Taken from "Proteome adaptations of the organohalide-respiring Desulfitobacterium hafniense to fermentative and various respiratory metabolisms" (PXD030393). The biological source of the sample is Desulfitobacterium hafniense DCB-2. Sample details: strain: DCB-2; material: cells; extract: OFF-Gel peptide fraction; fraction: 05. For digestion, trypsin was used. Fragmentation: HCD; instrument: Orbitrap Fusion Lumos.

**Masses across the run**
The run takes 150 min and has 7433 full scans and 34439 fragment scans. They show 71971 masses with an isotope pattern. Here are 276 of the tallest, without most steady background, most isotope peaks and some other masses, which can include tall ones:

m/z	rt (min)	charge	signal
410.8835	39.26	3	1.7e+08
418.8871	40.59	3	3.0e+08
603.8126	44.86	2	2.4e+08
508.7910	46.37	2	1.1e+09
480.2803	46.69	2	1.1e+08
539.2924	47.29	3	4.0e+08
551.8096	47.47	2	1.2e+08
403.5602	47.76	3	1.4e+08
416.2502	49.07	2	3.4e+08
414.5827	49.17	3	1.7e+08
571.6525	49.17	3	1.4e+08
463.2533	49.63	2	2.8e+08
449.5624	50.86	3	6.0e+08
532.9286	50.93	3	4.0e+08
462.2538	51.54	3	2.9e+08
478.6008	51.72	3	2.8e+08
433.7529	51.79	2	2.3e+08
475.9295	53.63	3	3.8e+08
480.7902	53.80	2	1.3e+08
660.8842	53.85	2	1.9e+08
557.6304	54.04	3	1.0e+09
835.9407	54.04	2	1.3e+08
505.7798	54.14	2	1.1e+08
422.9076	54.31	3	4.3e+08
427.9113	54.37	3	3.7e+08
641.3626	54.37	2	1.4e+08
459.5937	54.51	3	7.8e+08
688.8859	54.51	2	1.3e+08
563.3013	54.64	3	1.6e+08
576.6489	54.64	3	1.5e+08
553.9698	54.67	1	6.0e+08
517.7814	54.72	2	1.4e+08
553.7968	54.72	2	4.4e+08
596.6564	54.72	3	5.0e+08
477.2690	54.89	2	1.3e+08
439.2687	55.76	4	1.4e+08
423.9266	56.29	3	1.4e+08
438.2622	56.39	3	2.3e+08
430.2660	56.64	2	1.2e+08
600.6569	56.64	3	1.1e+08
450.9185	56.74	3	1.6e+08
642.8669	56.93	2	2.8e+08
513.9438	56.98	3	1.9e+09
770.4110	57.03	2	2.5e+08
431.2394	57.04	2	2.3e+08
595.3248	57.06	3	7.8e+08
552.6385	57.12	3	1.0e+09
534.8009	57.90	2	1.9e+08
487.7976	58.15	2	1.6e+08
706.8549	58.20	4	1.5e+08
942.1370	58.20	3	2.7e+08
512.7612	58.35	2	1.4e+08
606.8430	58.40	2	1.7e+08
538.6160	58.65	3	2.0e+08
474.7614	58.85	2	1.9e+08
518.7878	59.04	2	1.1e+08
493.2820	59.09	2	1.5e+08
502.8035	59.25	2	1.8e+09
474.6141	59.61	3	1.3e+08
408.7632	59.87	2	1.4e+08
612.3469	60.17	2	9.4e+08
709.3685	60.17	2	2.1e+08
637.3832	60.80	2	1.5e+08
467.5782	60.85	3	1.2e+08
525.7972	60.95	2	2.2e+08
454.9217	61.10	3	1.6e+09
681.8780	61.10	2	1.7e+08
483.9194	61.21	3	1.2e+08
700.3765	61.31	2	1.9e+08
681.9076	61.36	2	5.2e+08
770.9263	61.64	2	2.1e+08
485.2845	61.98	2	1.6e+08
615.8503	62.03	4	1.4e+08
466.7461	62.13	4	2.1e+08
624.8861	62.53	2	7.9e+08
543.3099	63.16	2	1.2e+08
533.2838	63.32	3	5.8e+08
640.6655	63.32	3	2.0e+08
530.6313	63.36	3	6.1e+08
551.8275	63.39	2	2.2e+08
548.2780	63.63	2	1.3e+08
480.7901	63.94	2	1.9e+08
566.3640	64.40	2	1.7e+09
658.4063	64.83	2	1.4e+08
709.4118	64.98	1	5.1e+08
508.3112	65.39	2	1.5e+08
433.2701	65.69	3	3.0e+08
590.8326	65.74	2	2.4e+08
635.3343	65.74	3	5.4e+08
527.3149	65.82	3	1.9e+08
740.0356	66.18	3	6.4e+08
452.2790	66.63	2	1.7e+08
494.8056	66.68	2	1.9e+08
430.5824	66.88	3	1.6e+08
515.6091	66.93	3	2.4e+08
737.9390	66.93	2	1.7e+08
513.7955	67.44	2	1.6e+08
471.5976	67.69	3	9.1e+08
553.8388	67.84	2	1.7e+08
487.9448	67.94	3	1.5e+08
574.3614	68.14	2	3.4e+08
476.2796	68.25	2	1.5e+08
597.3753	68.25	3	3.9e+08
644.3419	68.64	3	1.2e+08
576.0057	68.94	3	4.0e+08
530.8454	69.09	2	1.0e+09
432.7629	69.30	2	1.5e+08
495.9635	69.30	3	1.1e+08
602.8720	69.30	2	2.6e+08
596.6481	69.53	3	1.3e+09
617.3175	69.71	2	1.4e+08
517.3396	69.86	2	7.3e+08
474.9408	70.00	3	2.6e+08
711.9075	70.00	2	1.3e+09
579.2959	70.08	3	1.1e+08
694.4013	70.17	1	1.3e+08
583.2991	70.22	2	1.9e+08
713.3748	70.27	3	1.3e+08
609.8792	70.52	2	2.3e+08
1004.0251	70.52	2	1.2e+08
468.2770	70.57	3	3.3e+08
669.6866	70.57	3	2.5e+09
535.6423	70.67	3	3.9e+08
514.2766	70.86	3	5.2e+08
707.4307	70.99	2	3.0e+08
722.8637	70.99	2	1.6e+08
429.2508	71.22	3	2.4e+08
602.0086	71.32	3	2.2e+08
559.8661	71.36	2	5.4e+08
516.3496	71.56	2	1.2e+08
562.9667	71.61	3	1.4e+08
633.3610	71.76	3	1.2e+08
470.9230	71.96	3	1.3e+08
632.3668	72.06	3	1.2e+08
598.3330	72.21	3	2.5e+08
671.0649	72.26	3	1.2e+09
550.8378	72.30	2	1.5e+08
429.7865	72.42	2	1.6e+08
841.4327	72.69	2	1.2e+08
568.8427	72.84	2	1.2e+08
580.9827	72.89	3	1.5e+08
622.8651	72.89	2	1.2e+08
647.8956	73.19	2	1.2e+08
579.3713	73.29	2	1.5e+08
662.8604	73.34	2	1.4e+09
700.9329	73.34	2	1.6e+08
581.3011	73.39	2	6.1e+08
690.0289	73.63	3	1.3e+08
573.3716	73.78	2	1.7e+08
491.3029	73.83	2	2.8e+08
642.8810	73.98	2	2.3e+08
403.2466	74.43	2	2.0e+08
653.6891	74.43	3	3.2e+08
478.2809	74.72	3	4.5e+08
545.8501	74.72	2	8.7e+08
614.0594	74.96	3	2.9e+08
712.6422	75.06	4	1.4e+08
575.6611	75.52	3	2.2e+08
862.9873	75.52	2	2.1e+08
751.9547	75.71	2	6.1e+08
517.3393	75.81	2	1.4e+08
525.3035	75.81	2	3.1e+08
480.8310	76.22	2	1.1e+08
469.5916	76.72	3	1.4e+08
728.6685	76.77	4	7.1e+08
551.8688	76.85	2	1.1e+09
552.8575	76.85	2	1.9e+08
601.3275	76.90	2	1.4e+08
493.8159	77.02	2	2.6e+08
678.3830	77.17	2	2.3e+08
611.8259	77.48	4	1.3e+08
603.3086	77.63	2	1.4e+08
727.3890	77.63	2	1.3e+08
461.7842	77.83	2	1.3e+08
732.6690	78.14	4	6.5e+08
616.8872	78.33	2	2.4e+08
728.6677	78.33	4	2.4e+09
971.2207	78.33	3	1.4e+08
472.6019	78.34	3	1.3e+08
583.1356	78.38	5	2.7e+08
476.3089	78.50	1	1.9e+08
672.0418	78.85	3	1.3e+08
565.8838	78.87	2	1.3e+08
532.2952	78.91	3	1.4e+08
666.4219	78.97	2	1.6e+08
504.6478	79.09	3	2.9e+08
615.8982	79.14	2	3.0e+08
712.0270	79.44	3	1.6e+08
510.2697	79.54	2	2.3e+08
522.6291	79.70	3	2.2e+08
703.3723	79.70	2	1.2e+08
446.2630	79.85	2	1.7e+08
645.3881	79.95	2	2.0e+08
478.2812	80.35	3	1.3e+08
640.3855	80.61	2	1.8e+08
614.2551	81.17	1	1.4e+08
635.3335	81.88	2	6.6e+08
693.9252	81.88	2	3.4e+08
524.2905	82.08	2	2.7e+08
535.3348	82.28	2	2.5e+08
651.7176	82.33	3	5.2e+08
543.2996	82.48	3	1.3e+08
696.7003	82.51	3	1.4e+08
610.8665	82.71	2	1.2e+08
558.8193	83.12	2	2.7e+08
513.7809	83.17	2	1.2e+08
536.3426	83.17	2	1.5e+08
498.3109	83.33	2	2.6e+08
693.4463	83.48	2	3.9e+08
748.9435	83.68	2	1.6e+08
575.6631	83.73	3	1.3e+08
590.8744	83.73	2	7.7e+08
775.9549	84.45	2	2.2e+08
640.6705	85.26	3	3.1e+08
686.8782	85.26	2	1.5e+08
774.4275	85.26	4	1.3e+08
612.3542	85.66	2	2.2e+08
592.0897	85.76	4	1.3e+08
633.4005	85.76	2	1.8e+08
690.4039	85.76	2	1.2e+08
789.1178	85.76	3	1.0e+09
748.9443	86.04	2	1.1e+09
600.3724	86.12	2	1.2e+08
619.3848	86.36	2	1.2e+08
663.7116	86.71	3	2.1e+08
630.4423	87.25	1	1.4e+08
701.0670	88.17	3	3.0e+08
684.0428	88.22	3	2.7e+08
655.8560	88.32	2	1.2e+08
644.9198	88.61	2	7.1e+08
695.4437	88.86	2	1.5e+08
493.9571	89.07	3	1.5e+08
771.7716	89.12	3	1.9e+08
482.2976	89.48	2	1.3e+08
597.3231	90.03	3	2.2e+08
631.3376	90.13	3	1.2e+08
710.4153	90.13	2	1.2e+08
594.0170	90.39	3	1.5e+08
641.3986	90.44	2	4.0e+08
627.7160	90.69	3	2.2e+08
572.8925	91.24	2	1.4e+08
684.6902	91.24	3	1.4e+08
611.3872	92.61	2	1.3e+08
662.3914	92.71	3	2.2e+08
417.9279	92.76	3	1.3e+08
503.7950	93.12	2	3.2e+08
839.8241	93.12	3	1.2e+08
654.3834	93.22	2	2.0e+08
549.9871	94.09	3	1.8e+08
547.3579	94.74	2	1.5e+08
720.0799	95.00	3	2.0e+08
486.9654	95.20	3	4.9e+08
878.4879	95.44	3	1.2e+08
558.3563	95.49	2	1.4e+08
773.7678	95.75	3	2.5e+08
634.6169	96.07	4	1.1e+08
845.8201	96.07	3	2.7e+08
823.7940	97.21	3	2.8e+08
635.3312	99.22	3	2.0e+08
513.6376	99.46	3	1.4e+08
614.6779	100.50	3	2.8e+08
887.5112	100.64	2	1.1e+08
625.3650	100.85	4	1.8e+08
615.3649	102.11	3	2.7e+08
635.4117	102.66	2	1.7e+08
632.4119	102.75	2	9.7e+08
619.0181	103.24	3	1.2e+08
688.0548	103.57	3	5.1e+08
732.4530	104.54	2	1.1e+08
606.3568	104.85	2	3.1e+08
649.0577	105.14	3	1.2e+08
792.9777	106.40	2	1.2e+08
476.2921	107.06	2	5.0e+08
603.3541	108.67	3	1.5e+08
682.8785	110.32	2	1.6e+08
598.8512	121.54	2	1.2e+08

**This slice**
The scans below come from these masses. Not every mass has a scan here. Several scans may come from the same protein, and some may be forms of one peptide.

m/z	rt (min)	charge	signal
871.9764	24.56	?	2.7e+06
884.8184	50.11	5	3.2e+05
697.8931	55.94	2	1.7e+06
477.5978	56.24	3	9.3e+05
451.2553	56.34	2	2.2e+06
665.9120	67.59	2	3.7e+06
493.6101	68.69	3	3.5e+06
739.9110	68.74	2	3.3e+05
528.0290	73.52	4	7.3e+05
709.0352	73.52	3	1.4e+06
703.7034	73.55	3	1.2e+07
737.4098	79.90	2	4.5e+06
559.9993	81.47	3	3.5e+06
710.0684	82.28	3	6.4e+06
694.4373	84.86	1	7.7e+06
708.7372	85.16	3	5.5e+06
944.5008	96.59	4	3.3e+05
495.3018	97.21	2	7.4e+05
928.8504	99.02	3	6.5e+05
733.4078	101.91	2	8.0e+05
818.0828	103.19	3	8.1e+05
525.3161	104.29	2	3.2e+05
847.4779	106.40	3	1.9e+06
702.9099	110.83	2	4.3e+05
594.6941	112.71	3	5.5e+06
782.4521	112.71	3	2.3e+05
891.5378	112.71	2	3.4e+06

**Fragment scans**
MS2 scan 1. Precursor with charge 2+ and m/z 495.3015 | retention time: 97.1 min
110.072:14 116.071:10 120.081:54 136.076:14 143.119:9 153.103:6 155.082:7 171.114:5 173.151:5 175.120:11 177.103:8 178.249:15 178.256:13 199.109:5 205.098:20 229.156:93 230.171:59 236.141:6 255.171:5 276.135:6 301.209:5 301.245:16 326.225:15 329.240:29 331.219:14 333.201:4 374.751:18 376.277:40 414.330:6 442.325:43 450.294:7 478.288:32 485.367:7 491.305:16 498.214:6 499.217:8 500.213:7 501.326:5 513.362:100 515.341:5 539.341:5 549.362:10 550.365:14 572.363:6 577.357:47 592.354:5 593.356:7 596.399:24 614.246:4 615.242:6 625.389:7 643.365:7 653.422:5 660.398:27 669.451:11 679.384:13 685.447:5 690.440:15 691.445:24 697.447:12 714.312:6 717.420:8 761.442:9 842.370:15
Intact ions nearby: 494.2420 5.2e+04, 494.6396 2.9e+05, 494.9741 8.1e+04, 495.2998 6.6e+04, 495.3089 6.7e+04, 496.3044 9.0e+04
Candidates:
* [TMT6plex]-VLAM[Oxidation]TPL (95%)
Fragment matches:
513.362 → b3
229.156 → y2
230.171 → intact tag
442.325 → b2
329.240 → b1
660.398 → b4
596.399 → b4-64
301.245 → a1
697.447 → b5-64
761.442 → b5
485.367 → a3
414.330 → a2

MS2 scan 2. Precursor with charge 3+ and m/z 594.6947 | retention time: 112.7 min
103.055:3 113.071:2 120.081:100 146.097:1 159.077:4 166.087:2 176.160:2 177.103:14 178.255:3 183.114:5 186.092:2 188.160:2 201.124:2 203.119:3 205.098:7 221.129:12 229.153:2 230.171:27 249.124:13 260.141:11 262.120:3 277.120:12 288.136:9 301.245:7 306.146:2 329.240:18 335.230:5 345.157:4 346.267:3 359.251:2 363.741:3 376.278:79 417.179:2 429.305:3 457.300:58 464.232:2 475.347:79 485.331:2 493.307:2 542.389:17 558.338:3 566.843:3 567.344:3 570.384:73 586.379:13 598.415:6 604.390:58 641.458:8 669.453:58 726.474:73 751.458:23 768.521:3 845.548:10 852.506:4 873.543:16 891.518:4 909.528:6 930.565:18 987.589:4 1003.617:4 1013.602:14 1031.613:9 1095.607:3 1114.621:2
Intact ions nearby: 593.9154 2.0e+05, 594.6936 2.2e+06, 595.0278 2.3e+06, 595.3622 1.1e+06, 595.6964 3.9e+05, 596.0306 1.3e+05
Candidates:
* [TMT6plex]-VQLVGFGTFEVK[TMT6plex] (99%)
Fragment matches:
120.081 → immonium F
376.278 → y1
475.347 → y2
570.384 → b3
726.474 → b5
604.390 → y3
669.453 → b4
457.300 → b2
230.171 → intact tag
751.458 → y4
930.565 → b7
329.240 → b1
542.389 → a3
873.543 → b6
1013.602 → b8-18
177.103 → int. GF-28
586.379 → y3-18
249.124 → int. TF
221.129 → int. TF-28
277.120 → int. FE
845.548 → a6
1031.613 → b8
288.136 → int. FGT-18
641.458 → a4
301.245 → a1
205.098 → int. GF
909.528 → y6
891.518 → y6-18
159.077 → int. GT
1003.617 → a8
852.506 → y5
429.305 → a2
262.120 → int. GFG
1095.607 → y8-18
306.146 → int. FGT
359.251 → y1-17

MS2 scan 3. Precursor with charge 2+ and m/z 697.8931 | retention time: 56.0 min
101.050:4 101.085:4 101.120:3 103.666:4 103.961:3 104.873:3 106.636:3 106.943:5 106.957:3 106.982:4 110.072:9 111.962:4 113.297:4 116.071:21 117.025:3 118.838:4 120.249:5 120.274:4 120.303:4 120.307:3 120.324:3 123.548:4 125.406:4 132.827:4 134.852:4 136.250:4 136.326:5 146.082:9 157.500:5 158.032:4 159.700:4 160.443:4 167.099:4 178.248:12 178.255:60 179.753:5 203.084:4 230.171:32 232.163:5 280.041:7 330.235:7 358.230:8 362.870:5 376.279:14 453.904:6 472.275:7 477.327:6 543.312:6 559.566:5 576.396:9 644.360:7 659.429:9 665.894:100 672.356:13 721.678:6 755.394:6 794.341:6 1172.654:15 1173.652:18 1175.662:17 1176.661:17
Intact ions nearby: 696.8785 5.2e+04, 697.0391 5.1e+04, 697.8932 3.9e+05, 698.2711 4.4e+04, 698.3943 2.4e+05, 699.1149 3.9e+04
Candidates:
* [TMT6plex]-GANLGEM[Oxidation]TK[TMT6plex] (30%)
Fragment matches:
665.894 → prec-64^2
230.171 → intact tag
376.279 → y1
358.230 → b2
330.235 → a2
472.275 → b3
477.327 → y2

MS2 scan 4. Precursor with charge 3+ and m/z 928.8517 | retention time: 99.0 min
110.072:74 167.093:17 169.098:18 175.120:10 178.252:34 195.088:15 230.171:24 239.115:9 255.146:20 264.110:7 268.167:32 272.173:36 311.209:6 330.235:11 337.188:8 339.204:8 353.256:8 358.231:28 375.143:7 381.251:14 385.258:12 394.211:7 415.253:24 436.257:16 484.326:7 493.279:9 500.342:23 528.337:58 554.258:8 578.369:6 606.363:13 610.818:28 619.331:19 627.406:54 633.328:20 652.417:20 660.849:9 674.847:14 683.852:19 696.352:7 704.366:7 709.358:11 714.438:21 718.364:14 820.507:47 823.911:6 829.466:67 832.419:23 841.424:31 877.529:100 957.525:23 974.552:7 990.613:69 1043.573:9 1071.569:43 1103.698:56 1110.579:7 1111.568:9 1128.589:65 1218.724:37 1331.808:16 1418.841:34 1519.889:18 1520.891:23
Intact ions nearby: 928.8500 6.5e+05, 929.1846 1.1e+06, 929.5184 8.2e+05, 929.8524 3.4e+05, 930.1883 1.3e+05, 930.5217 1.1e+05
Candidates:
* [TMT6plex]-QGIVSDQNGHTSLDILGPAPAVIPR (99%)
Fragment matches:
877.529 → y9
110.072 → immonium H
990.613 → y10
829.466 → b6
1128.589 → b9
528.337 → b3
1103.698 → y11
627.406 → b4
820.507 → y8
1071.569 → b8
1218.724 → y12
272.173 → y2
1418.841 → y14
268.167 → int. LGP
841.424 → b14^2
358.231 → b1
415.253 → b2
230.171 → intact tag
500.342 → a3
832.419 → b14-18^2
957.525 → b7
1520.891 → y15 isotope
714.438 → b5
652.417 → y6
633.328 → b10^2
255.146 → y2-17
683.852 → b11^2
169.098 → int. PA
1519.889 → y15
167.093 → int. GH-28
436.257 → int. PAPAV
1331.808 → y13
195.088 → int. GH
718.364 → b12-18^2
381.251 → int. ILGP
674.847 → b11-18^2
385.258 → y3
330.235 → a1
175.120 → y1
239.115 → int. HT
1111.568 → b9-17
1043.573 → a8
337.188 → int. PAPA
339.204 → int. LGPA
484.326 → y4
1110.579 → b9-18

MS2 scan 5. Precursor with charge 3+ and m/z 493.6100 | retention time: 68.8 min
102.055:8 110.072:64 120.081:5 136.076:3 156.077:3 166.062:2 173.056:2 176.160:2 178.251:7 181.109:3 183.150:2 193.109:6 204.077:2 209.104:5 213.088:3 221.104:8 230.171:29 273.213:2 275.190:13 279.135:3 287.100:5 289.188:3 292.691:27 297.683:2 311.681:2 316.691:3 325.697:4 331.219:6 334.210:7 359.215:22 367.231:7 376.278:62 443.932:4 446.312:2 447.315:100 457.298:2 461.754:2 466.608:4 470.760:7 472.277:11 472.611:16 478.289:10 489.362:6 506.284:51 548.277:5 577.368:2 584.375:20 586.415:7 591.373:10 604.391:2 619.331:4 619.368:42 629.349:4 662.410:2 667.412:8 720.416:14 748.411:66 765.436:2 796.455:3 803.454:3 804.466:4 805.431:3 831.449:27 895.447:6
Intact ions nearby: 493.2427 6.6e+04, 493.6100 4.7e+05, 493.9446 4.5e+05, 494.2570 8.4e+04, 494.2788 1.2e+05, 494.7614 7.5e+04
Candidates:
* [TMT6plex]-EFLEM[Oxidation]HAK[TMT6plex] (99%)
Fragment matches:
447.315 → y2
748.411 → b4
110.072 → immonium H
376.278 → y1
506.284 → b2
619.368 → b3
230.171 → intact tag
831.449 → b5-64
292.691 → y3^2
359.215 → b1
584.375 → y3
472.611 → prec-64^3 isotope
720.416 → a4
472.277 → prec-64^3
591.373 → a3
478.289 → a2
102.055 → immonium E
667.412 → y4-64
331.219 → a1
895.447 → b5
120.081 → immonium F
209.104 → int. HA
796.455 → y5-64
181.109 → int. HA-28

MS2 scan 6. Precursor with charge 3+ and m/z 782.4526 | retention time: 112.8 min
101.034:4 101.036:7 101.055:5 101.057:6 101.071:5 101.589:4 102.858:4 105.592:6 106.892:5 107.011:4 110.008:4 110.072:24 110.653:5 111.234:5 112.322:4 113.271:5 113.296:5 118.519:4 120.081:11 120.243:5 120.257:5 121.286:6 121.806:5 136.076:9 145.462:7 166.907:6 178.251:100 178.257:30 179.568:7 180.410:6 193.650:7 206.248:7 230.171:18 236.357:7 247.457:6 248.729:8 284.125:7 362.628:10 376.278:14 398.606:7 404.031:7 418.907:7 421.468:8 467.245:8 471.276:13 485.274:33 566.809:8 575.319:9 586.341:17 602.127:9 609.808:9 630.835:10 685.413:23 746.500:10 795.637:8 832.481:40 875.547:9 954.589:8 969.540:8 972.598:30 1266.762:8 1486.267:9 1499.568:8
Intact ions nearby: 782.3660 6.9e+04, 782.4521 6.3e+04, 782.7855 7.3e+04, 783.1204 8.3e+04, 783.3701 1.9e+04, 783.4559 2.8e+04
Candidates:
* [TMT6plex]-LDQVFHYQIPEGLSLK[TMT6plex] (99%)
Fragment matches:
832.481 → b5
485.274 → b6^2
972.598 → y7
110.072 → immonium H
685.413 → b4
230.171 → intact tag
586.341 → b3
376.278 → y1
120.081 → immonium F
630.835 → b8^2
746.500 → y5
136.076 → immonium Y
875.547 → y6
969.540 → b6
566.809 → b7^2
954.589 → y7-18
284.125 → int. PEG
101.071 → immonium Q

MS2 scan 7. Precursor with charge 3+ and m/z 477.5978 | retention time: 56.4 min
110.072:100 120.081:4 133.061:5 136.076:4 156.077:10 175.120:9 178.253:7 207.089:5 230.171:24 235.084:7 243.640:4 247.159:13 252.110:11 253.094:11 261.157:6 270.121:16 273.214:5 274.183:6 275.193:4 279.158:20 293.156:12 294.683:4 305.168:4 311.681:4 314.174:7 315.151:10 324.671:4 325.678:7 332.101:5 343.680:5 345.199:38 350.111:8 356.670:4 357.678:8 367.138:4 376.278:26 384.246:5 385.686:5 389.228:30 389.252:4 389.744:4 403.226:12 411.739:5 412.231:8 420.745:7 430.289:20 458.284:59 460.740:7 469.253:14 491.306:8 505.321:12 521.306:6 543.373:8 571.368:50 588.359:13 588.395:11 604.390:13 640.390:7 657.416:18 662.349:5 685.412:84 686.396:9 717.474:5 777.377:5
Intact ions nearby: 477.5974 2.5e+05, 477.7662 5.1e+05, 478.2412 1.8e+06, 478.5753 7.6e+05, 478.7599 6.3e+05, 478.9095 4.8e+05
Candidates:
* [TMT6plex]-M[Oxidation]HDTLPDK[TMT6plex] (90%)
Fragment matches:
110.072 → immonium H
376.278 → y1
230.171 → intact tag
588.359 → y3
315.151 → b3^2
491.306 → y2
356.670 → b4-18^2
294.683 → y3^2

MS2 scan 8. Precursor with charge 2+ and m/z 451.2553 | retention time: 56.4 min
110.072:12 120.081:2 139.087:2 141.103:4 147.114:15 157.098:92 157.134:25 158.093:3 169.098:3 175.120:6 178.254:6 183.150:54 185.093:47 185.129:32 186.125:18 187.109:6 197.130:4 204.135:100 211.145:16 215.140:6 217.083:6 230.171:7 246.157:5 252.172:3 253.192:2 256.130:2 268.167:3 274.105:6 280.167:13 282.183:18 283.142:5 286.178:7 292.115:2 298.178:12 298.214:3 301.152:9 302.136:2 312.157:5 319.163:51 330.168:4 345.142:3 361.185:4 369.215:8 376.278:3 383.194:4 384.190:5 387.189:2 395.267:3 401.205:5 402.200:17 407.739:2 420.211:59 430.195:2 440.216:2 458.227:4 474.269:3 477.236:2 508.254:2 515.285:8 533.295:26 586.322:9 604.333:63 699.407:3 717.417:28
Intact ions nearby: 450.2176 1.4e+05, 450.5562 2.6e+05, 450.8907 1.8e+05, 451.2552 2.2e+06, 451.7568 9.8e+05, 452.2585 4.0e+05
Candidates: no peptide assigned

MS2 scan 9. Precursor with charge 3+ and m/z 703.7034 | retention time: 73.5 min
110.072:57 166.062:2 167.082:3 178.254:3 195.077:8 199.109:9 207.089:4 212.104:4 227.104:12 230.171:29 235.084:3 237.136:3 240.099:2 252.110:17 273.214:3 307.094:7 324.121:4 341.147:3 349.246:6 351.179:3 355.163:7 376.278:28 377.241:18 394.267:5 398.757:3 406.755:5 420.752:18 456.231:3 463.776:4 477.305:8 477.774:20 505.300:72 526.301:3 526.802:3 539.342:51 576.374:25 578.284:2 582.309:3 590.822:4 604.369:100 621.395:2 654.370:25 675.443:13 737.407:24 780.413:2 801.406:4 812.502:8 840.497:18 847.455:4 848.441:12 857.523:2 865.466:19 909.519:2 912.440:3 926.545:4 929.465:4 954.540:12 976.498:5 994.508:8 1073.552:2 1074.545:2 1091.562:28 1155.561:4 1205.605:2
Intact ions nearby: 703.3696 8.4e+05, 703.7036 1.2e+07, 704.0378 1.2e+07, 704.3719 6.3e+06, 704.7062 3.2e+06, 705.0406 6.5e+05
Candidates:
* [TMT6plex]-FQVVHNPEQM[Oxidation]DYK[TMT6plex] (99%)
Fragment matches:
604.369 → b3
505.300 → b2
110.072 → immonium H
539.342 → y2
230.171 → intact tag
1091.562 → y7-64
376.278 → y1
576.374 → a3
654.370 → y3
737.407 → y4-64
477.774 → b6^2
865.466 → y5-64
840.497 → b5
377.241 → b1
420.752 → b5^2
252.110 → int. HN
954.540 → b6
227.104 → int. PE
199.109 → int. PE-28
812.502 → a5
994.508 → y6-64
477.305 → a2
355.163 → int. PEQ
349.246 → a1
212.104 → int. NP
801.406 → y4
929.465 → y5
1155.561 → y7
590.822 → b8^2
926.545 → a6
582.309 → b8-17^2
456.231 → y5-18^2
526.802 → b7^2 isotope
351.179 → int. VHN
341.147 → int. NPE
912.440 → y5-17
237.136 → int. VH
526.301 → b7^2
1205.605 → y8-64
578.284 → y7^2

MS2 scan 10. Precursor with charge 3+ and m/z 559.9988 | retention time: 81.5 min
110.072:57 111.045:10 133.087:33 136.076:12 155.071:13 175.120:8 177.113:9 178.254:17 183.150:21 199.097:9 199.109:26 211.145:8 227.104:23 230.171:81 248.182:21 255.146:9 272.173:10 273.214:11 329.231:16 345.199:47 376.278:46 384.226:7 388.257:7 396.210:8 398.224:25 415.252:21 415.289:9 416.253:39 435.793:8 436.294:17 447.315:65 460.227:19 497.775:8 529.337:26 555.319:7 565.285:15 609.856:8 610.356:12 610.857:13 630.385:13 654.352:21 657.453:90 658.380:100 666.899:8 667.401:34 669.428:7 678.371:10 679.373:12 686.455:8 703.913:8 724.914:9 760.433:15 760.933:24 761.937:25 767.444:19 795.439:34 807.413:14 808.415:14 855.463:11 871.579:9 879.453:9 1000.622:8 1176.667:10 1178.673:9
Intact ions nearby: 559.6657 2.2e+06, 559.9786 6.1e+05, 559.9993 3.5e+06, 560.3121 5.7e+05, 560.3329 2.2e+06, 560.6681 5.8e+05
Candidates:
* [TMT6plex]-WIEHPEPLAK[TMT6plex] (99%)
Fragment matches:
658.380 → b3
657.453 → y4
230.171 → intact tag
447.315 → y2
110.072 → immonium H
376.278 → y1
416.253 → b1
795.439 → b4
529.337 → b2
398.224 → b4^2
767.444 → a4
329.231 → y4^2
630.385 → a3
388.257 → a1

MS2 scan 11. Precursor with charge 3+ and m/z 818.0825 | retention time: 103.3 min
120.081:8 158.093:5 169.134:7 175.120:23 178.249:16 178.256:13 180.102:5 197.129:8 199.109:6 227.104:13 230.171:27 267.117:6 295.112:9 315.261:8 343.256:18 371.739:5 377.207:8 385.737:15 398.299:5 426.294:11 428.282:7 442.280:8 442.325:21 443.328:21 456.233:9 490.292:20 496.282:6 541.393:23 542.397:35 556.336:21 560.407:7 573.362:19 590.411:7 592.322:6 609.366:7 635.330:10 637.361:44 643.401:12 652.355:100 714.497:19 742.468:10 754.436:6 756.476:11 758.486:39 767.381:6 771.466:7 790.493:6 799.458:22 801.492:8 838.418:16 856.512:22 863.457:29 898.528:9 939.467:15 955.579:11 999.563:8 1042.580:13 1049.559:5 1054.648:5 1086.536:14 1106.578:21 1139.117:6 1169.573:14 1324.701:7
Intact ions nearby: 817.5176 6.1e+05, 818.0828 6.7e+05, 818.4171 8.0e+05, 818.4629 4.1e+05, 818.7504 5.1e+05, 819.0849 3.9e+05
Candidates:
* [TMT6plex]-M[Oxidation]IFPEVSGIM[Oxidation]FTADPVSGHR (99%)
Fragment matches:
652.355 → y6
637.361 → b3
863.457 → b5
230.171 → intact tag
175.120 → y1
799.458 → b5-64
1106.578 → b8
490.292 → b2
573.362 → b3-64
838.418 → y8
939.467 → y9
1086.536 → y10
1169.573 → y11-64
1042.580 → b8-64
426.294 → b2-64
635.330 → y6-17
898.528 → b6-64
456.233 → y4
377.207 → b1
120.081 → immonium F
609.366 → a3
767.381 → y7
158.093 → y1-17
1049.559 → b7

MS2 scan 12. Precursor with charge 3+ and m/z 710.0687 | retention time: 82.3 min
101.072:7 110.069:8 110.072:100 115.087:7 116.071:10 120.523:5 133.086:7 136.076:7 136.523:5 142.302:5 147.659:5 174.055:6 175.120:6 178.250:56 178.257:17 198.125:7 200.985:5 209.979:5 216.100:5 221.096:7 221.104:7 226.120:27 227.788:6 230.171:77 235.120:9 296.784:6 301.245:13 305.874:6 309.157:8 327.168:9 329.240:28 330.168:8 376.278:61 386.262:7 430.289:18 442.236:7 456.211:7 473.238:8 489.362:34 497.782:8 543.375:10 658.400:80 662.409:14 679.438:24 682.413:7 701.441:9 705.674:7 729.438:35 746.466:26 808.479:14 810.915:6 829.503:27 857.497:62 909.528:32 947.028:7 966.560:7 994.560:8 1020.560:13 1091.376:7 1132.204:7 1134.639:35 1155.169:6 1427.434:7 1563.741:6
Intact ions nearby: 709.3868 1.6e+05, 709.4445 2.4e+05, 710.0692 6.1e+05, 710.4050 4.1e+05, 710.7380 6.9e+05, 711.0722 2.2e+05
Candidates:
* [TMT6plex]-VTIDAQHPQTEW[Trp->Kynurenin]IK[TMT6plex] (90%)
Fragment matches:
110.072 → immonium H
658.400 → b4
230.171 → intact tag
857.497 → b6
376.278 → y1
1134.639 → y7
729.438 → b5
489.362 → y2
909.528 → y5
329.240 → b1
226.120 → int. PQ
829.503 → a6
679.438 → y3
430.289 → b2
662.409 → y3-17
808.479 → y4
301.245 → a1
1020.560 → y6-17
543.375 → b3
327.168 → int. PQT
701.441 → a5
235.120 → int. HP
309.157 → int. PQT-18
994.560 → b7
497.782 → b7^2
330.168 → int. TID
198.125 → int. PQ-28
966.560 → a7
456.211 → int. PQTE
101.072 → immonium Q

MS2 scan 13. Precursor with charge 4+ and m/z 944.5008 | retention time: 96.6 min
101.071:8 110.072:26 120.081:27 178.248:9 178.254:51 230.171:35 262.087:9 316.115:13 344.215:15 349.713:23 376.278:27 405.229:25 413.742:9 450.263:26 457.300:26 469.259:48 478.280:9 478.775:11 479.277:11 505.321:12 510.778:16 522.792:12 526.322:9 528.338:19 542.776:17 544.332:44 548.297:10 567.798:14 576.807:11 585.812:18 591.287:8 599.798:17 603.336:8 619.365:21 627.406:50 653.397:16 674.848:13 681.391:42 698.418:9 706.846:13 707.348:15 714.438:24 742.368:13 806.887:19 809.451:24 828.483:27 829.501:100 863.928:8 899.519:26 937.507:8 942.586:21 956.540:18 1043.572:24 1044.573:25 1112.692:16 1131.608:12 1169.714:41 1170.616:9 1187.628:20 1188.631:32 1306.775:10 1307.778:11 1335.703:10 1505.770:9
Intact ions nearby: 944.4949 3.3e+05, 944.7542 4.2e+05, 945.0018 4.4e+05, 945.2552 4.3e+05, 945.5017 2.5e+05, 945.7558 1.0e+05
Candidates:
* [TMT6plex]-NLSHQQM[Oxidation]NVDAELLINAM[Oxidation]NAHGGILPLNEK[TMT6plex] (99%)
Fragment matches:
829.501 → y5
469.259 → b6^2
544.332 → b3
681.391 → b4
1169.714 → y9
230.171 → intact tag
376.278 → y1
457.300 → b2
110.072 → immonium H
405.229 → b5^2
714.438 → y4-18
809.451 → b5
942.586 → y6
619.365 → y3
806.887 → b12^2
528.338 → y7^2
542.776 → b7^2
599.798 → b8^2
653.397 → a4
1112.692 → y8
344.215 → b1
707.348 → b10^2 isotope
706.846 → b10^2
316.115 → int. DAE
742.368 → b11^2
505.321 → y2
1307.778 → y10 isotope
1306.775 → y10
526.322 → b3-18
262.087 → int. M[Oxidation]N
937.507 → b6
591.287 → b8-17^2
101.071 → immonium Q

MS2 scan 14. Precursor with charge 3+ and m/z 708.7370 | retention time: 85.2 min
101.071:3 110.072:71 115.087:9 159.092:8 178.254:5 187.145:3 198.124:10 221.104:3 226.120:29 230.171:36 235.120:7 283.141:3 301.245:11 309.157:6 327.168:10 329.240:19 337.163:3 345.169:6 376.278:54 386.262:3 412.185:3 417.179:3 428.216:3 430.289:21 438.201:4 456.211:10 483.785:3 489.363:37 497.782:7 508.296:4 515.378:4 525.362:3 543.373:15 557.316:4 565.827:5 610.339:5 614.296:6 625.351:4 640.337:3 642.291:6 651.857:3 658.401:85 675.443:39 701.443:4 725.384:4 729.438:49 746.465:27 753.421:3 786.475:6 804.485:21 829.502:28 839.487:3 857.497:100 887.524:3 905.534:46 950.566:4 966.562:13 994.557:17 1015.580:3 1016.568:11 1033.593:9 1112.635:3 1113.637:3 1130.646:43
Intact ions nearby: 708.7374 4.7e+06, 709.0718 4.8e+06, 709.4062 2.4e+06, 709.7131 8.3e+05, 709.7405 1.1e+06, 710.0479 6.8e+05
Against scan 12, this peptide measures about 4.00 Da lighter. The peaks in common include scan 12's b3, b4, b5, b6, b7, b7^2, y1 and y2. Shifted by that mass: scan 12's y3 to 675.443, y4 to 804.485, y5 to 905.534, y7 to 1130.646.
Candidates:
* [TMT6plex]-VTIDAQHPQTEWIK[TMT6plex] (99%)
Fragment matches:
857.497 → b6
658.401 → b4
110.072 → immonium H
376.278 → y1
729.438 → b5
905.534 → y5
1130.646 → y7
675.443 → y3
489.363 → y2
230.171 → intact tag
226.120 → int. PQ
829.502 → a6
804.485 → y4
430.289 → b2
329.240 → b1
994.557 → b7
543.373 → b3
966.562 → a7
301.245 → a1
1016.568 → y6-17
198.124 → int. PQ-28
327.168 → int. PQT
456.211 → int. PQTE
1033.593 → y6
159.092 → immonium W
497.782 → b7^2
235.120 → int. HP
642.291 → int. PQTEW
786.475 → y4-18
309.157 → int. PQT-18
565.827 → y7^2
610.339 → b9^2
625.351 → y8-18^2
515.378 → a3
557.316 → y7-17^2
725.384 → b11^2
701.443 → a5
508.296 → y6-18^2
101.071 → immonium Q
417.179 → int. TEW
887.524 → y5-18
651.857 → b10-18^2
525.362 → b3-18
337.163 → int. AQH
1113.637 → y7-18 isotope
839.487 → b6-18
1015.580 → y6-18
1112.635 → y7-18
428.216 → int. IDAQ

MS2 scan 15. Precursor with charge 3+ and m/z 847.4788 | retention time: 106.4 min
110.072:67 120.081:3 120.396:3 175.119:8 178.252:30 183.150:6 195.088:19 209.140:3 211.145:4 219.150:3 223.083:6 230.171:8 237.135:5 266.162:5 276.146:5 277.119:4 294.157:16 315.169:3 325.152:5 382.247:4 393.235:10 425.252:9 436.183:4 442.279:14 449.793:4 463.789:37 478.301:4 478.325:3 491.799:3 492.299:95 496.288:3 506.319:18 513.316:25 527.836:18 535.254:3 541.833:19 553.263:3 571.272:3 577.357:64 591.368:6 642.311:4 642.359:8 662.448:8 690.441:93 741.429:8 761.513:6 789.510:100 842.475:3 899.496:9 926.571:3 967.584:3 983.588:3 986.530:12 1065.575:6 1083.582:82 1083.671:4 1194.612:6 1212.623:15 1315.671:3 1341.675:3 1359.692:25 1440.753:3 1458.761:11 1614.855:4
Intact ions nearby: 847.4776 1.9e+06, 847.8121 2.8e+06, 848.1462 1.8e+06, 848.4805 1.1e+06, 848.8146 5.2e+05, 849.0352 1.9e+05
Candidates:
* [TMT6plex]-YLAIVHGVVFEPSGTVEAPIGR (99%)
Fragment matches:
789.510 → b5
492.299 → b7^2
690.441 → b4
1083.582 → y11
110.072 → immonium H
577.357 → b3
463.789 → b6^2
513.316 → y5
1359.692 → y13
195.088 → int. HG
541.833 → b8^2
506.319 → b2
294.157 → int. VHG
1212.623 → y12
442.279 → y4
986.530 → y10
1458.761 → y14
393.235 → b1
425.252 → y4-17
899.496 → y9
642.359 → y6
741.429 → y7
175.119 → y1
230.171 → intact tag
662.448 → a4
183.150 → int. PI-28
591.368 → b9^2
1194.612 → y12-18
1065.575 → y11-18
761.513 → a5
237.135 → int. VH
1614.855 → y16
211.145 → int. PI
277.119 → int. FE
120.081 → immonium F
926.571 → b6
983.588 → b7
571.272 → int. PSGTVE
1341.675 → y13-18
842.475 → y8
496.288 → y5-17
209.140 → int. VH-28
478.325 → a2
1440.753 → y14-18

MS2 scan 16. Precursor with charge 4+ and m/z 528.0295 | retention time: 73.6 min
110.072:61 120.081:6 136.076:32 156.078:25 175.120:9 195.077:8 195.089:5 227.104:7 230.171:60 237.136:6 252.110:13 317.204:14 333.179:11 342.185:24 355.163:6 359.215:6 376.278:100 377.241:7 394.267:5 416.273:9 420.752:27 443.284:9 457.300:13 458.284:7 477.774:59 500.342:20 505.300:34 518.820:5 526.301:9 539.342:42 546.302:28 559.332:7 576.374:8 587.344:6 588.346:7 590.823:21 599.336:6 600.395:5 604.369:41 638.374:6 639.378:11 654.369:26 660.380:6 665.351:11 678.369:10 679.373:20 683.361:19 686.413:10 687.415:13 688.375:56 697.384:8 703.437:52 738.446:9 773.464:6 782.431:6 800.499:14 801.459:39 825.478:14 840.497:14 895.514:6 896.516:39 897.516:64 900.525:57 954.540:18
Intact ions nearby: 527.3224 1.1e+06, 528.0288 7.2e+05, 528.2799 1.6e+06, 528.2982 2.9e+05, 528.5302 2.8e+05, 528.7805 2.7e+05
Same neutral mass as scan 9, in a different charge state and at about the same time. Recurring here: scan 9's b5^2, b6, b6^2, b7^2, b8^2, y1, y2 and y3.
Candidates:
* [TMT6plex]-FQVVHNPEQM[Oxidation]DYK[TMT6plex] (99%)
Fragment matches:
376.278 → y1
110.072 → immonium H
230.171 → intact tag
477.774 → b6^2
703.437 → b4
539.342 → y2
604.369 → b3
505.300 → b2
136.076 → immonium Y
420.752 → b5^2
654.369 → y3
590.823 → b8^2
954.540 → b6
840.497 → b5
252.110 → int. HN
686.413 → b4-17
526.301 → b7^2
576.374 → a3
227.104 → int. PE
377.241 → b1
237.136 → int. VH
587.344 → b3-17
355.163 → int. PEQ
120.081 → immonium F

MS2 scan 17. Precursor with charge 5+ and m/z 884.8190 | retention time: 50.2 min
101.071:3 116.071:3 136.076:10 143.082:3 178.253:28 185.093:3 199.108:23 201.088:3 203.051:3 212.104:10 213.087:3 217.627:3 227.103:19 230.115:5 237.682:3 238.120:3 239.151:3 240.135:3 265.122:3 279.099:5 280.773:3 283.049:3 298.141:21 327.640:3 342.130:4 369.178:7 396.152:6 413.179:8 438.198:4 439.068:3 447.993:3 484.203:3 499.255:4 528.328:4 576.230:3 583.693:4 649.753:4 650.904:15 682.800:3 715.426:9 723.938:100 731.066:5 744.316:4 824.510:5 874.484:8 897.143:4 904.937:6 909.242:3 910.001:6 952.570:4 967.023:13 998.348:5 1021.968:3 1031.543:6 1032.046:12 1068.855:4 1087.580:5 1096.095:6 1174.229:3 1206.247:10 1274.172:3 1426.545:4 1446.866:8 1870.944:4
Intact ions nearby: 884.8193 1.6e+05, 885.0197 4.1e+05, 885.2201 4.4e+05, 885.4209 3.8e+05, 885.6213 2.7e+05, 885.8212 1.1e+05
Candidates: no peptide assigned

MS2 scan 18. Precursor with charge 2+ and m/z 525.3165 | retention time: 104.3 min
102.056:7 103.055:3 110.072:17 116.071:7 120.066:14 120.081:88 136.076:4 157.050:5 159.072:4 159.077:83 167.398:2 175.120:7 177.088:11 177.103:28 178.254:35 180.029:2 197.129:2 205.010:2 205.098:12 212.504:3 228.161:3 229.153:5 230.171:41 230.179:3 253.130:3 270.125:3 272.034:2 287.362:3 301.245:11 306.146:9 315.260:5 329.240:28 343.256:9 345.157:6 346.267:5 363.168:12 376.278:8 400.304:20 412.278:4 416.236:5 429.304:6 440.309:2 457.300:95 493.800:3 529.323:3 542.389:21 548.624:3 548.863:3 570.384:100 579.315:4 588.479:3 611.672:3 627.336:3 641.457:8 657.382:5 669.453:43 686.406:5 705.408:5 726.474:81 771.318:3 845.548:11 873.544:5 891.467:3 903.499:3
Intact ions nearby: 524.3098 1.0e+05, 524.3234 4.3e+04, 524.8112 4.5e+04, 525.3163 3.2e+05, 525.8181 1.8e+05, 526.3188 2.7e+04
Relative to scan 2, this peptide measures about 732.44 Da lighter. Recurring here: scan 2's b1, b2, b3, b4, b5 and b6. Shifted by that mass: that scan's y5 to 120.066 (y1 here), y6 to 177.088 (y2 here).
Candidates:
* [TMT6plex]-VQLVGFGT (99%)
Fragment matches:
570.384 → b3
457.300 → b2
120.081 → immonium F
159.077 → y2-18
726.474 → b5
669.453 → b4
230.171 → intact tag
329.240 → b1
177.103 → int. GF-28
542.389 → a3
120.066 → y1
205.098 → int. GF
363.168 → y4-18
301.245 → a1
845.548 → a6
177.088 → y2
306.146 → y3-18
641.457 → a4
102.056 → y1-18
429.304 → a2
873.544 → b6

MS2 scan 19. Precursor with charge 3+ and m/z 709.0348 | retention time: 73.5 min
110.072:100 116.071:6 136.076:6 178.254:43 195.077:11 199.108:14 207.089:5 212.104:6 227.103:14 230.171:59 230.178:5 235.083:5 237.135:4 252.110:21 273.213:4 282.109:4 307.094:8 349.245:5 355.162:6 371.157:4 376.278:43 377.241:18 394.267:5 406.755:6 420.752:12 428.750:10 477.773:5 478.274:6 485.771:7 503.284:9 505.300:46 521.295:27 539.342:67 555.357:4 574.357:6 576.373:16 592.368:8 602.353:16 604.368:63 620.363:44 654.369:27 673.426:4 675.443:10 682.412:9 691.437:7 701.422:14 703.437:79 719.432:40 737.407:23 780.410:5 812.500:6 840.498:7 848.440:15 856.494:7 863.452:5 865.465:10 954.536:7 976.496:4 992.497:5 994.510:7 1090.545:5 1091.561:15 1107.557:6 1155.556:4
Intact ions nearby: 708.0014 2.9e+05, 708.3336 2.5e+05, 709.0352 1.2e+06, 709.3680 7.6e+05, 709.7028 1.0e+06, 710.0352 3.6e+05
Candidates:
* [TMT6plex]-FQVVHNP[Oxidation]EQM[Oxidation]DYK[TMT6plex] (35%)
* [TMT6plex]-FQVVH[Oxidation]NPEQM[Oxidation]DYK[TMT6plex] (35%)
Fragment matches, assuming the first:
110.072 → immonium H
703.437 → b4
539.342 → y2
604.368 → b3
230.171 → intact tag
505.300 → b2
376.278 → y1
654.369 → y3
737.407 → y4-64
252.110 → int. HN
377.241 → b1
576.373 → a3
420.752 → b5^2
675.443 → a4
865.465 → y5-64
954.536 → b6
840.498 → b5
994.510 → y6-64
1107.557 → y7-64
136.076 → immonium Y
812.500 → a5
349.245 → a1
477.773 → b6^2
237.135 → int. VH
371.157 → int. P[Oxidation]EQ

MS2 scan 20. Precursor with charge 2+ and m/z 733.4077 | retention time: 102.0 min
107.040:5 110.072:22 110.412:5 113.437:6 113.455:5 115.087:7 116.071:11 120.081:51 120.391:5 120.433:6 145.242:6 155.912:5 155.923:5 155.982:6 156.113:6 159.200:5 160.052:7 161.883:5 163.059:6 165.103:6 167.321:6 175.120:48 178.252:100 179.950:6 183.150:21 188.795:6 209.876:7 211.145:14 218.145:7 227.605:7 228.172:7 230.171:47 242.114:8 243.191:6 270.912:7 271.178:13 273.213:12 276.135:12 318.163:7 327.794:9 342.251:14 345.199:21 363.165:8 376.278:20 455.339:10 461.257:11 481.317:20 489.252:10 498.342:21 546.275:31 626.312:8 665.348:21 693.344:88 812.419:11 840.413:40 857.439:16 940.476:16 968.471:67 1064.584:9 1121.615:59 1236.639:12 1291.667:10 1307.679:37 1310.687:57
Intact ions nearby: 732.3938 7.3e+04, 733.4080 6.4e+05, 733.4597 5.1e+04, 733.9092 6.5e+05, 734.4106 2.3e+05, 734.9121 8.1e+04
Candidates:
* [TMT6plex]-DGSGFFQPLLR (99%)
Fragment matches:
693.344 → b5
968.471 → b7
1121.615 → y10
120.081 → immonium F
175.120 → y1
230.171 → intact tag
840.413 → b6
546.275 → b4
345.199 → b1
183.150 → int. PL-28
665.348 → a5
498.342 → y4
481.317 → y4-17
940.476 → a7
211.145 → int. PL
271.178 → y2-17
276.135 → int. FQ
812.419 → a6
461.257 → a3
489.252 → b3
1064.584 → y9

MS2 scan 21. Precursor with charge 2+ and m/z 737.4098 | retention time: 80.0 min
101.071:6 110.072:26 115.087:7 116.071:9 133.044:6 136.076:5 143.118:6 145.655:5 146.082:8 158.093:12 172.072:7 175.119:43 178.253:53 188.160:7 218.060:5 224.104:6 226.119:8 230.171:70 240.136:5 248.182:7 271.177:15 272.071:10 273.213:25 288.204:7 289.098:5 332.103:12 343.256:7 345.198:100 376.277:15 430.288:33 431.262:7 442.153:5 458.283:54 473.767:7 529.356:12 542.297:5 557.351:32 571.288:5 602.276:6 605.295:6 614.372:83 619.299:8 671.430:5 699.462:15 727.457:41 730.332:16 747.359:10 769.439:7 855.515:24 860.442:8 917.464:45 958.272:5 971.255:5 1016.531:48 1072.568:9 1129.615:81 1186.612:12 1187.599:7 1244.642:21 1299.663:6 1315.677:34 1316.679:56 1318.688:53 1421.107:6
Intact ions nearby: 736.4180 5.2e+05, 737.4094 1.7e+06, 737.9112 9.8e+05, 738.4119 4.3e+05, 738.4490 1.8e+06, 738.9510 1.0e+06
Candidates:
* [TMT6plex]-DIVGIQC[Carbamidomethyl]GNLR (99%)
Fragment matches:
345.198 → b1
614.372 → b4
1129.615 → y10
230.171 → intact tag
458.283 → b2
1016.531 → y9
917.464 → y8
175.119 → y1
727.457 → b5
430.288 → a2
557.351 → b3
855.515 → b6
730.332 → y6-17
271.177 → y2-17
699.462 → a5
332.103 → int. C[Carbamidomethyl]GN
529.356 → a3
158.093 → y1-17
1186.612 → b9
747.359 → y6
1072.568 → b8
860.442 → y7
619.299 → y5
172.072 → int. GN
288.204 → y2
602.276 → y5-17
101.071 → immonium Q
133.044 → immonium C(cam)
218.060 → int. C[Carbamidomethyl]G
289.098 → int. QC[Carbamidomethyl]

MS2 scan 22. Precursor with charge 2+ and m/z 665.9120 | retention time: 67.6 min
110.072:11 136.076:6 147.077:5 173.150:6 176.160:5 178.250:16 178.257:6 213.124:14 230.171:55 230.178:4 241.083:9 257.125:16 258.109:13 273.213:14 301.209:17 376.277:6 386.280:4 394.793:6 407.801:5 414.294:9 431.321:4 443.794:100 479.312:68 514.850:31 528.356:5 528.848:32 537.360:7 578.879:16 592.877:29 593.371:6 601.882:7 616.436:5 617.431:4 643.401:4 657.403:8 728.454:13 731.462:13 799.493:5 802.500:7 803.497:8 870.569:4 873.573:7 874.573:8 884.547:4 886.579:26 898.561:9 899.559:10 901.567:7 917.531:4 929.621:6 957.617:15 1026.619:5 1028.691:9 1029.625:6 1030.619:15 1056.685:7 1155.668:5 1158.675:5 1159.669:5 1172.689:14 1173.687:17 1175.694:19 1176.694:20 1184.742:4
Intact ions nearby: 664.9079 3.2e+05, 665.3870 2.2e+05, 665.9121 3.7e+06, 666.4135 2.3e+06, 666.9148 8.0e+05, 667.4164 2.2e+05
Candidates:
* [TMT6plex]-ALK[TMT6plex]DAVQQ (99%)
Fragment matches:
443.794 → b4^2
479.312 → b5^2
230.171 → intact tag
528.848 → b6^2
592.877 → b7^2
886.579 → b4
301.209 → b1
257.125 → y2-18
957.617 → b5
1030.619 → y7
273.213 → a1
258.109 → y2-17
414.294 → b2
1028.691 → a6
657.403 → prec-17^2
1056.685 → b6
929.621 → a5
147.077 → y1
917.531 → y6
1184.742 → b7
643.401 → int. K[TMT6plex]DAV

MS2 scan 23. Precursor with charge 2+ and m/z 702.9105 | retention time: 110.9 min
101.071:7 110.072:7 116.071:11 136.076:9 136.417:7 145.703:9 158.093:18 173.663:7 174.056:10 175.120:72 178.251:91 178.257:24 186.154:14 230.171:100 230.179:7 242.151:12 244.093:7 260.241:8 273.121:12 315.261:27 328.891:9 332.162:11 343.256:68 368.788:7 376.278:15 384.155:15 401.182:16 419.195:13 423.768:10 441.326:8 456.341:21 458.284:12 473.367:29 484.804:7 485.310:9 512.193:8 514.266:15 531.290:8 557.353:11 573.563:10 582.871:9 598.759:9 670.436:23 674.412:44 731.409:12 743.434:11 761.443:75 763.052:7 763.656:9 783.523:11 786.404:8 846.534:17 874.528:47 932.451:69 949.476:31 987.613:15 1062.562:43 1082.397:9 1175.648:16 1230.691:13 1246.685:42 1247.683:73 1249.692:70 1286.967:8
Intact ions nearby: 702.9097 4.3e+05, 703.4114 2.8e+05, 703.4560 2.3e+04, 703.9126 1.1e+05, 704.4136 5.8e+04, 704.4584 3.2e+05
Candidates:
* [TMT6plex]-LIW[Dioxidation]SILQDR (90%)
Fragment matches:
230.171 → intact tag
761.443 → b4
175.120 → y1
932.451 → y7-17
343.256 → b1
874.528 → b5
674.412 → b3
1062.562 → y8
949.476 → y7
315.261 → a1
456.341 → b2
158.093 → y1-17
846.534 → a5
401.182 → y3-17
987.613 → b6
514.266 → y4-17
419.195 → int. IW[Dioxidation]S
1230.691 → b8
242.151 → int. LQ
273.121 → y2-17
731.409 → y6
743.434 → b4-18
332.162 → int. IW[Dioxidation]
531.290 → y4
244.093 → int. QD
101.071 → immonium Q

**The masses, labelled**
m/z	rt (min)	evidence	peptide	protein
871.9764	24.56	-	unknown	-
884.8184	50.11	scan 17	unknown	-
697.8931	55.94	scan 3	[TMT6plex]-GANLGEM[Oxidation]TK[TMT6plex] (only a guess)	Pyruvate phosphate dikinase PEP/pyruvate-binding (B8FZV3), if the peptide is right
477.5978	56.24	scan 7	[TMT6plex]-M[Oxidation]HDTLPDK[TMT6plex]	Succinate dehydrogenase (B8FWV1)
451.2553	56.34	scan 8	unknown	-
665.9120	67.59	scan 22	[TMT6plex]-ALK[TMT6plex]DAVQQ	Histone family protein DNA-binding protein (B8FZC1)
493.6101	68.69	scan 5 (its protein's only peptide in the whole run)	[TMT6plex]-EFLEM[Oxidation]HAK[TMT6plex]	ABC transporter related (B8FUJ6) (rests on one peptide)
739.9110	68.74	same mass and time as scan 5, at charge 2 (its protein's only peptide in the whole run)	[TMT6plex]-EFLEM[Oxidation]HAK[TMT6plex]	ABC transporter related (B8FUJ6) (rests on one peptide)
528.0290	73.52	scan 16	[TMT6plex]-FQVVHNPEQM[Oxidation]DYK[TMT6plex]	TRAP dicarboxylate transporter-DctP subunit (B8G183)
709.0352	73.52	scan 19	[TMT6plex]-FQVVHNP[Oxidation]EQM[Oxidation]DYK[TMT6plex] (only a guess)	TRAP dicarboxylate transporter-DctP subunit (B8G183), if the peptide is right
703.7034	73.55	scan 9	[TMT6plex]-FQVVHNPEQM[Oxidation]DYK[TMT6plex]	TRAP dicarboxylate transporter-DctP subunit (B8G183)
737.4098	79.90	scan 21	[TMT6plex]-DIVGIQC[Carbamidomethyl]GNLR	Uncharacterized protein (B8FX14)
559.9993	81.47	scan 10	[TMT6plex]-WIEHPEPLAK[TMT6plex]	Pyruvate phosphate dikinase PEP/pyruvate-binding (B8FZV3)
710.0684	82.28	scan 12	[TMT6plex]-VTIDAQHPQTEW[Trp->Kynurenin]IK[TMT6plex]	Threonylcarbamoyl-AMP synthase (B8FZ74)
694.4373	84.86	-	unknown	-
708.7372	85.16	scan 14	[TMT6plex]-VTIDAQHPQTEWIK[TMT6plex]	Threonylcarbamoyl-AMP synthase (B8FZ74)
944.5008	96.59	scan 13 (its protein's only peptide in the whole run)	[TMT6plex]-NLSHQQM[Oxidation]NVDAELLINAM[Oxidation]NAHGGILPLNEK[TMT6plex]	RNA binding S1 domain protein (B8FYK3) (rests on one peptide)
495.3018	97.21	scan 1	[TMT6plex]-VLAM[Oxidation]TPL	Nitroreductase (B8G1R6)
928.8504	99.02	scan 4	[TMT6plex]-QGIVSDQNGHTSLDILGPAPAVIPR	priA
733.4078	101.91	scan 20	[TMT6plex]-DGSGFFQPLLR	Succinate dehydrogenase (B8FWV1)
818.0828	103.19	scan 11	[TMT6plex]-M[Oxidation]IFPEVSGIM[Oxidation]FTADPVSGHR	Pyruvate phosphate dikinase PEP/pyruvate-binding (B8FZV3)
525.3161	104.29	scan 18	[TMT6plex]-VQLVGFGT	Histone family protein DNA-binding protein (B8FZC1)
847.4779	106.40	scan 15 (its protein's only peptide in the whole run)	[TMT6plex]-YLAIVHGVVFEPSGTVEAPIGR	Pseudouridine synthase (B8FT16) (rests on one peptide)
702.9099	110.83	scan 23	[TMT6plex]-LIW[Dioxidation]SILQDR	Uncharacterized protein (B8FX14)
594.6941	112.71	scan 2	[TMT6plex]-VQLVGFGTFEVK[TMT6plex]	Histone family protein DNA-binding protein (B8FZC1)
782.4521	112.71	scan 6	[TMT6plex]-LDQVFHYQIPEGLSLK[TMT6plex]	priA
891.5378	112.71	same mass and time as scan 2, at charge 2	[TMT6plex]-VQLVGFGTFEVK[TMT6plex]	Histone family protein DNA-binding protein (B8FZC1)

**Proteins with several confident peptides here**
- Scans 2, 18 and 22: 3 peptides of Histone family protein DNA-binding protein (Dhaf_0135, B8FZC1). These scans cover residues 42-53 and 84-91 of its 91 residues.
- Scans 4 and 6: 2 peptides of Replication restart protein PriA (priA, B8FS82). These scans cover residues 15-30 and 701-725 of its 775 residues.
- Scans 7 and 20: 2 peptides of Succinate dehydrogenase (Dhaf_0773, B8FWV1). These scans cover residues 215-225 and 393-400 of its 542 residues.
- Scans 10 and 11: 2 peptides of Pyruvate phosphate dikinase PEP/pyruvate-binding (Dhaf_1117, B8FZV3). These scans cover residues 181-200 and 618-627 of its 891 residues. Scan 3 may belong here too.
- Scans 21 and 23: 2 peptides of Uncharacterized protein (Dhaf_0837, B8FX14). These scans cover residues 29-37 and 195-205 of its 234 residues.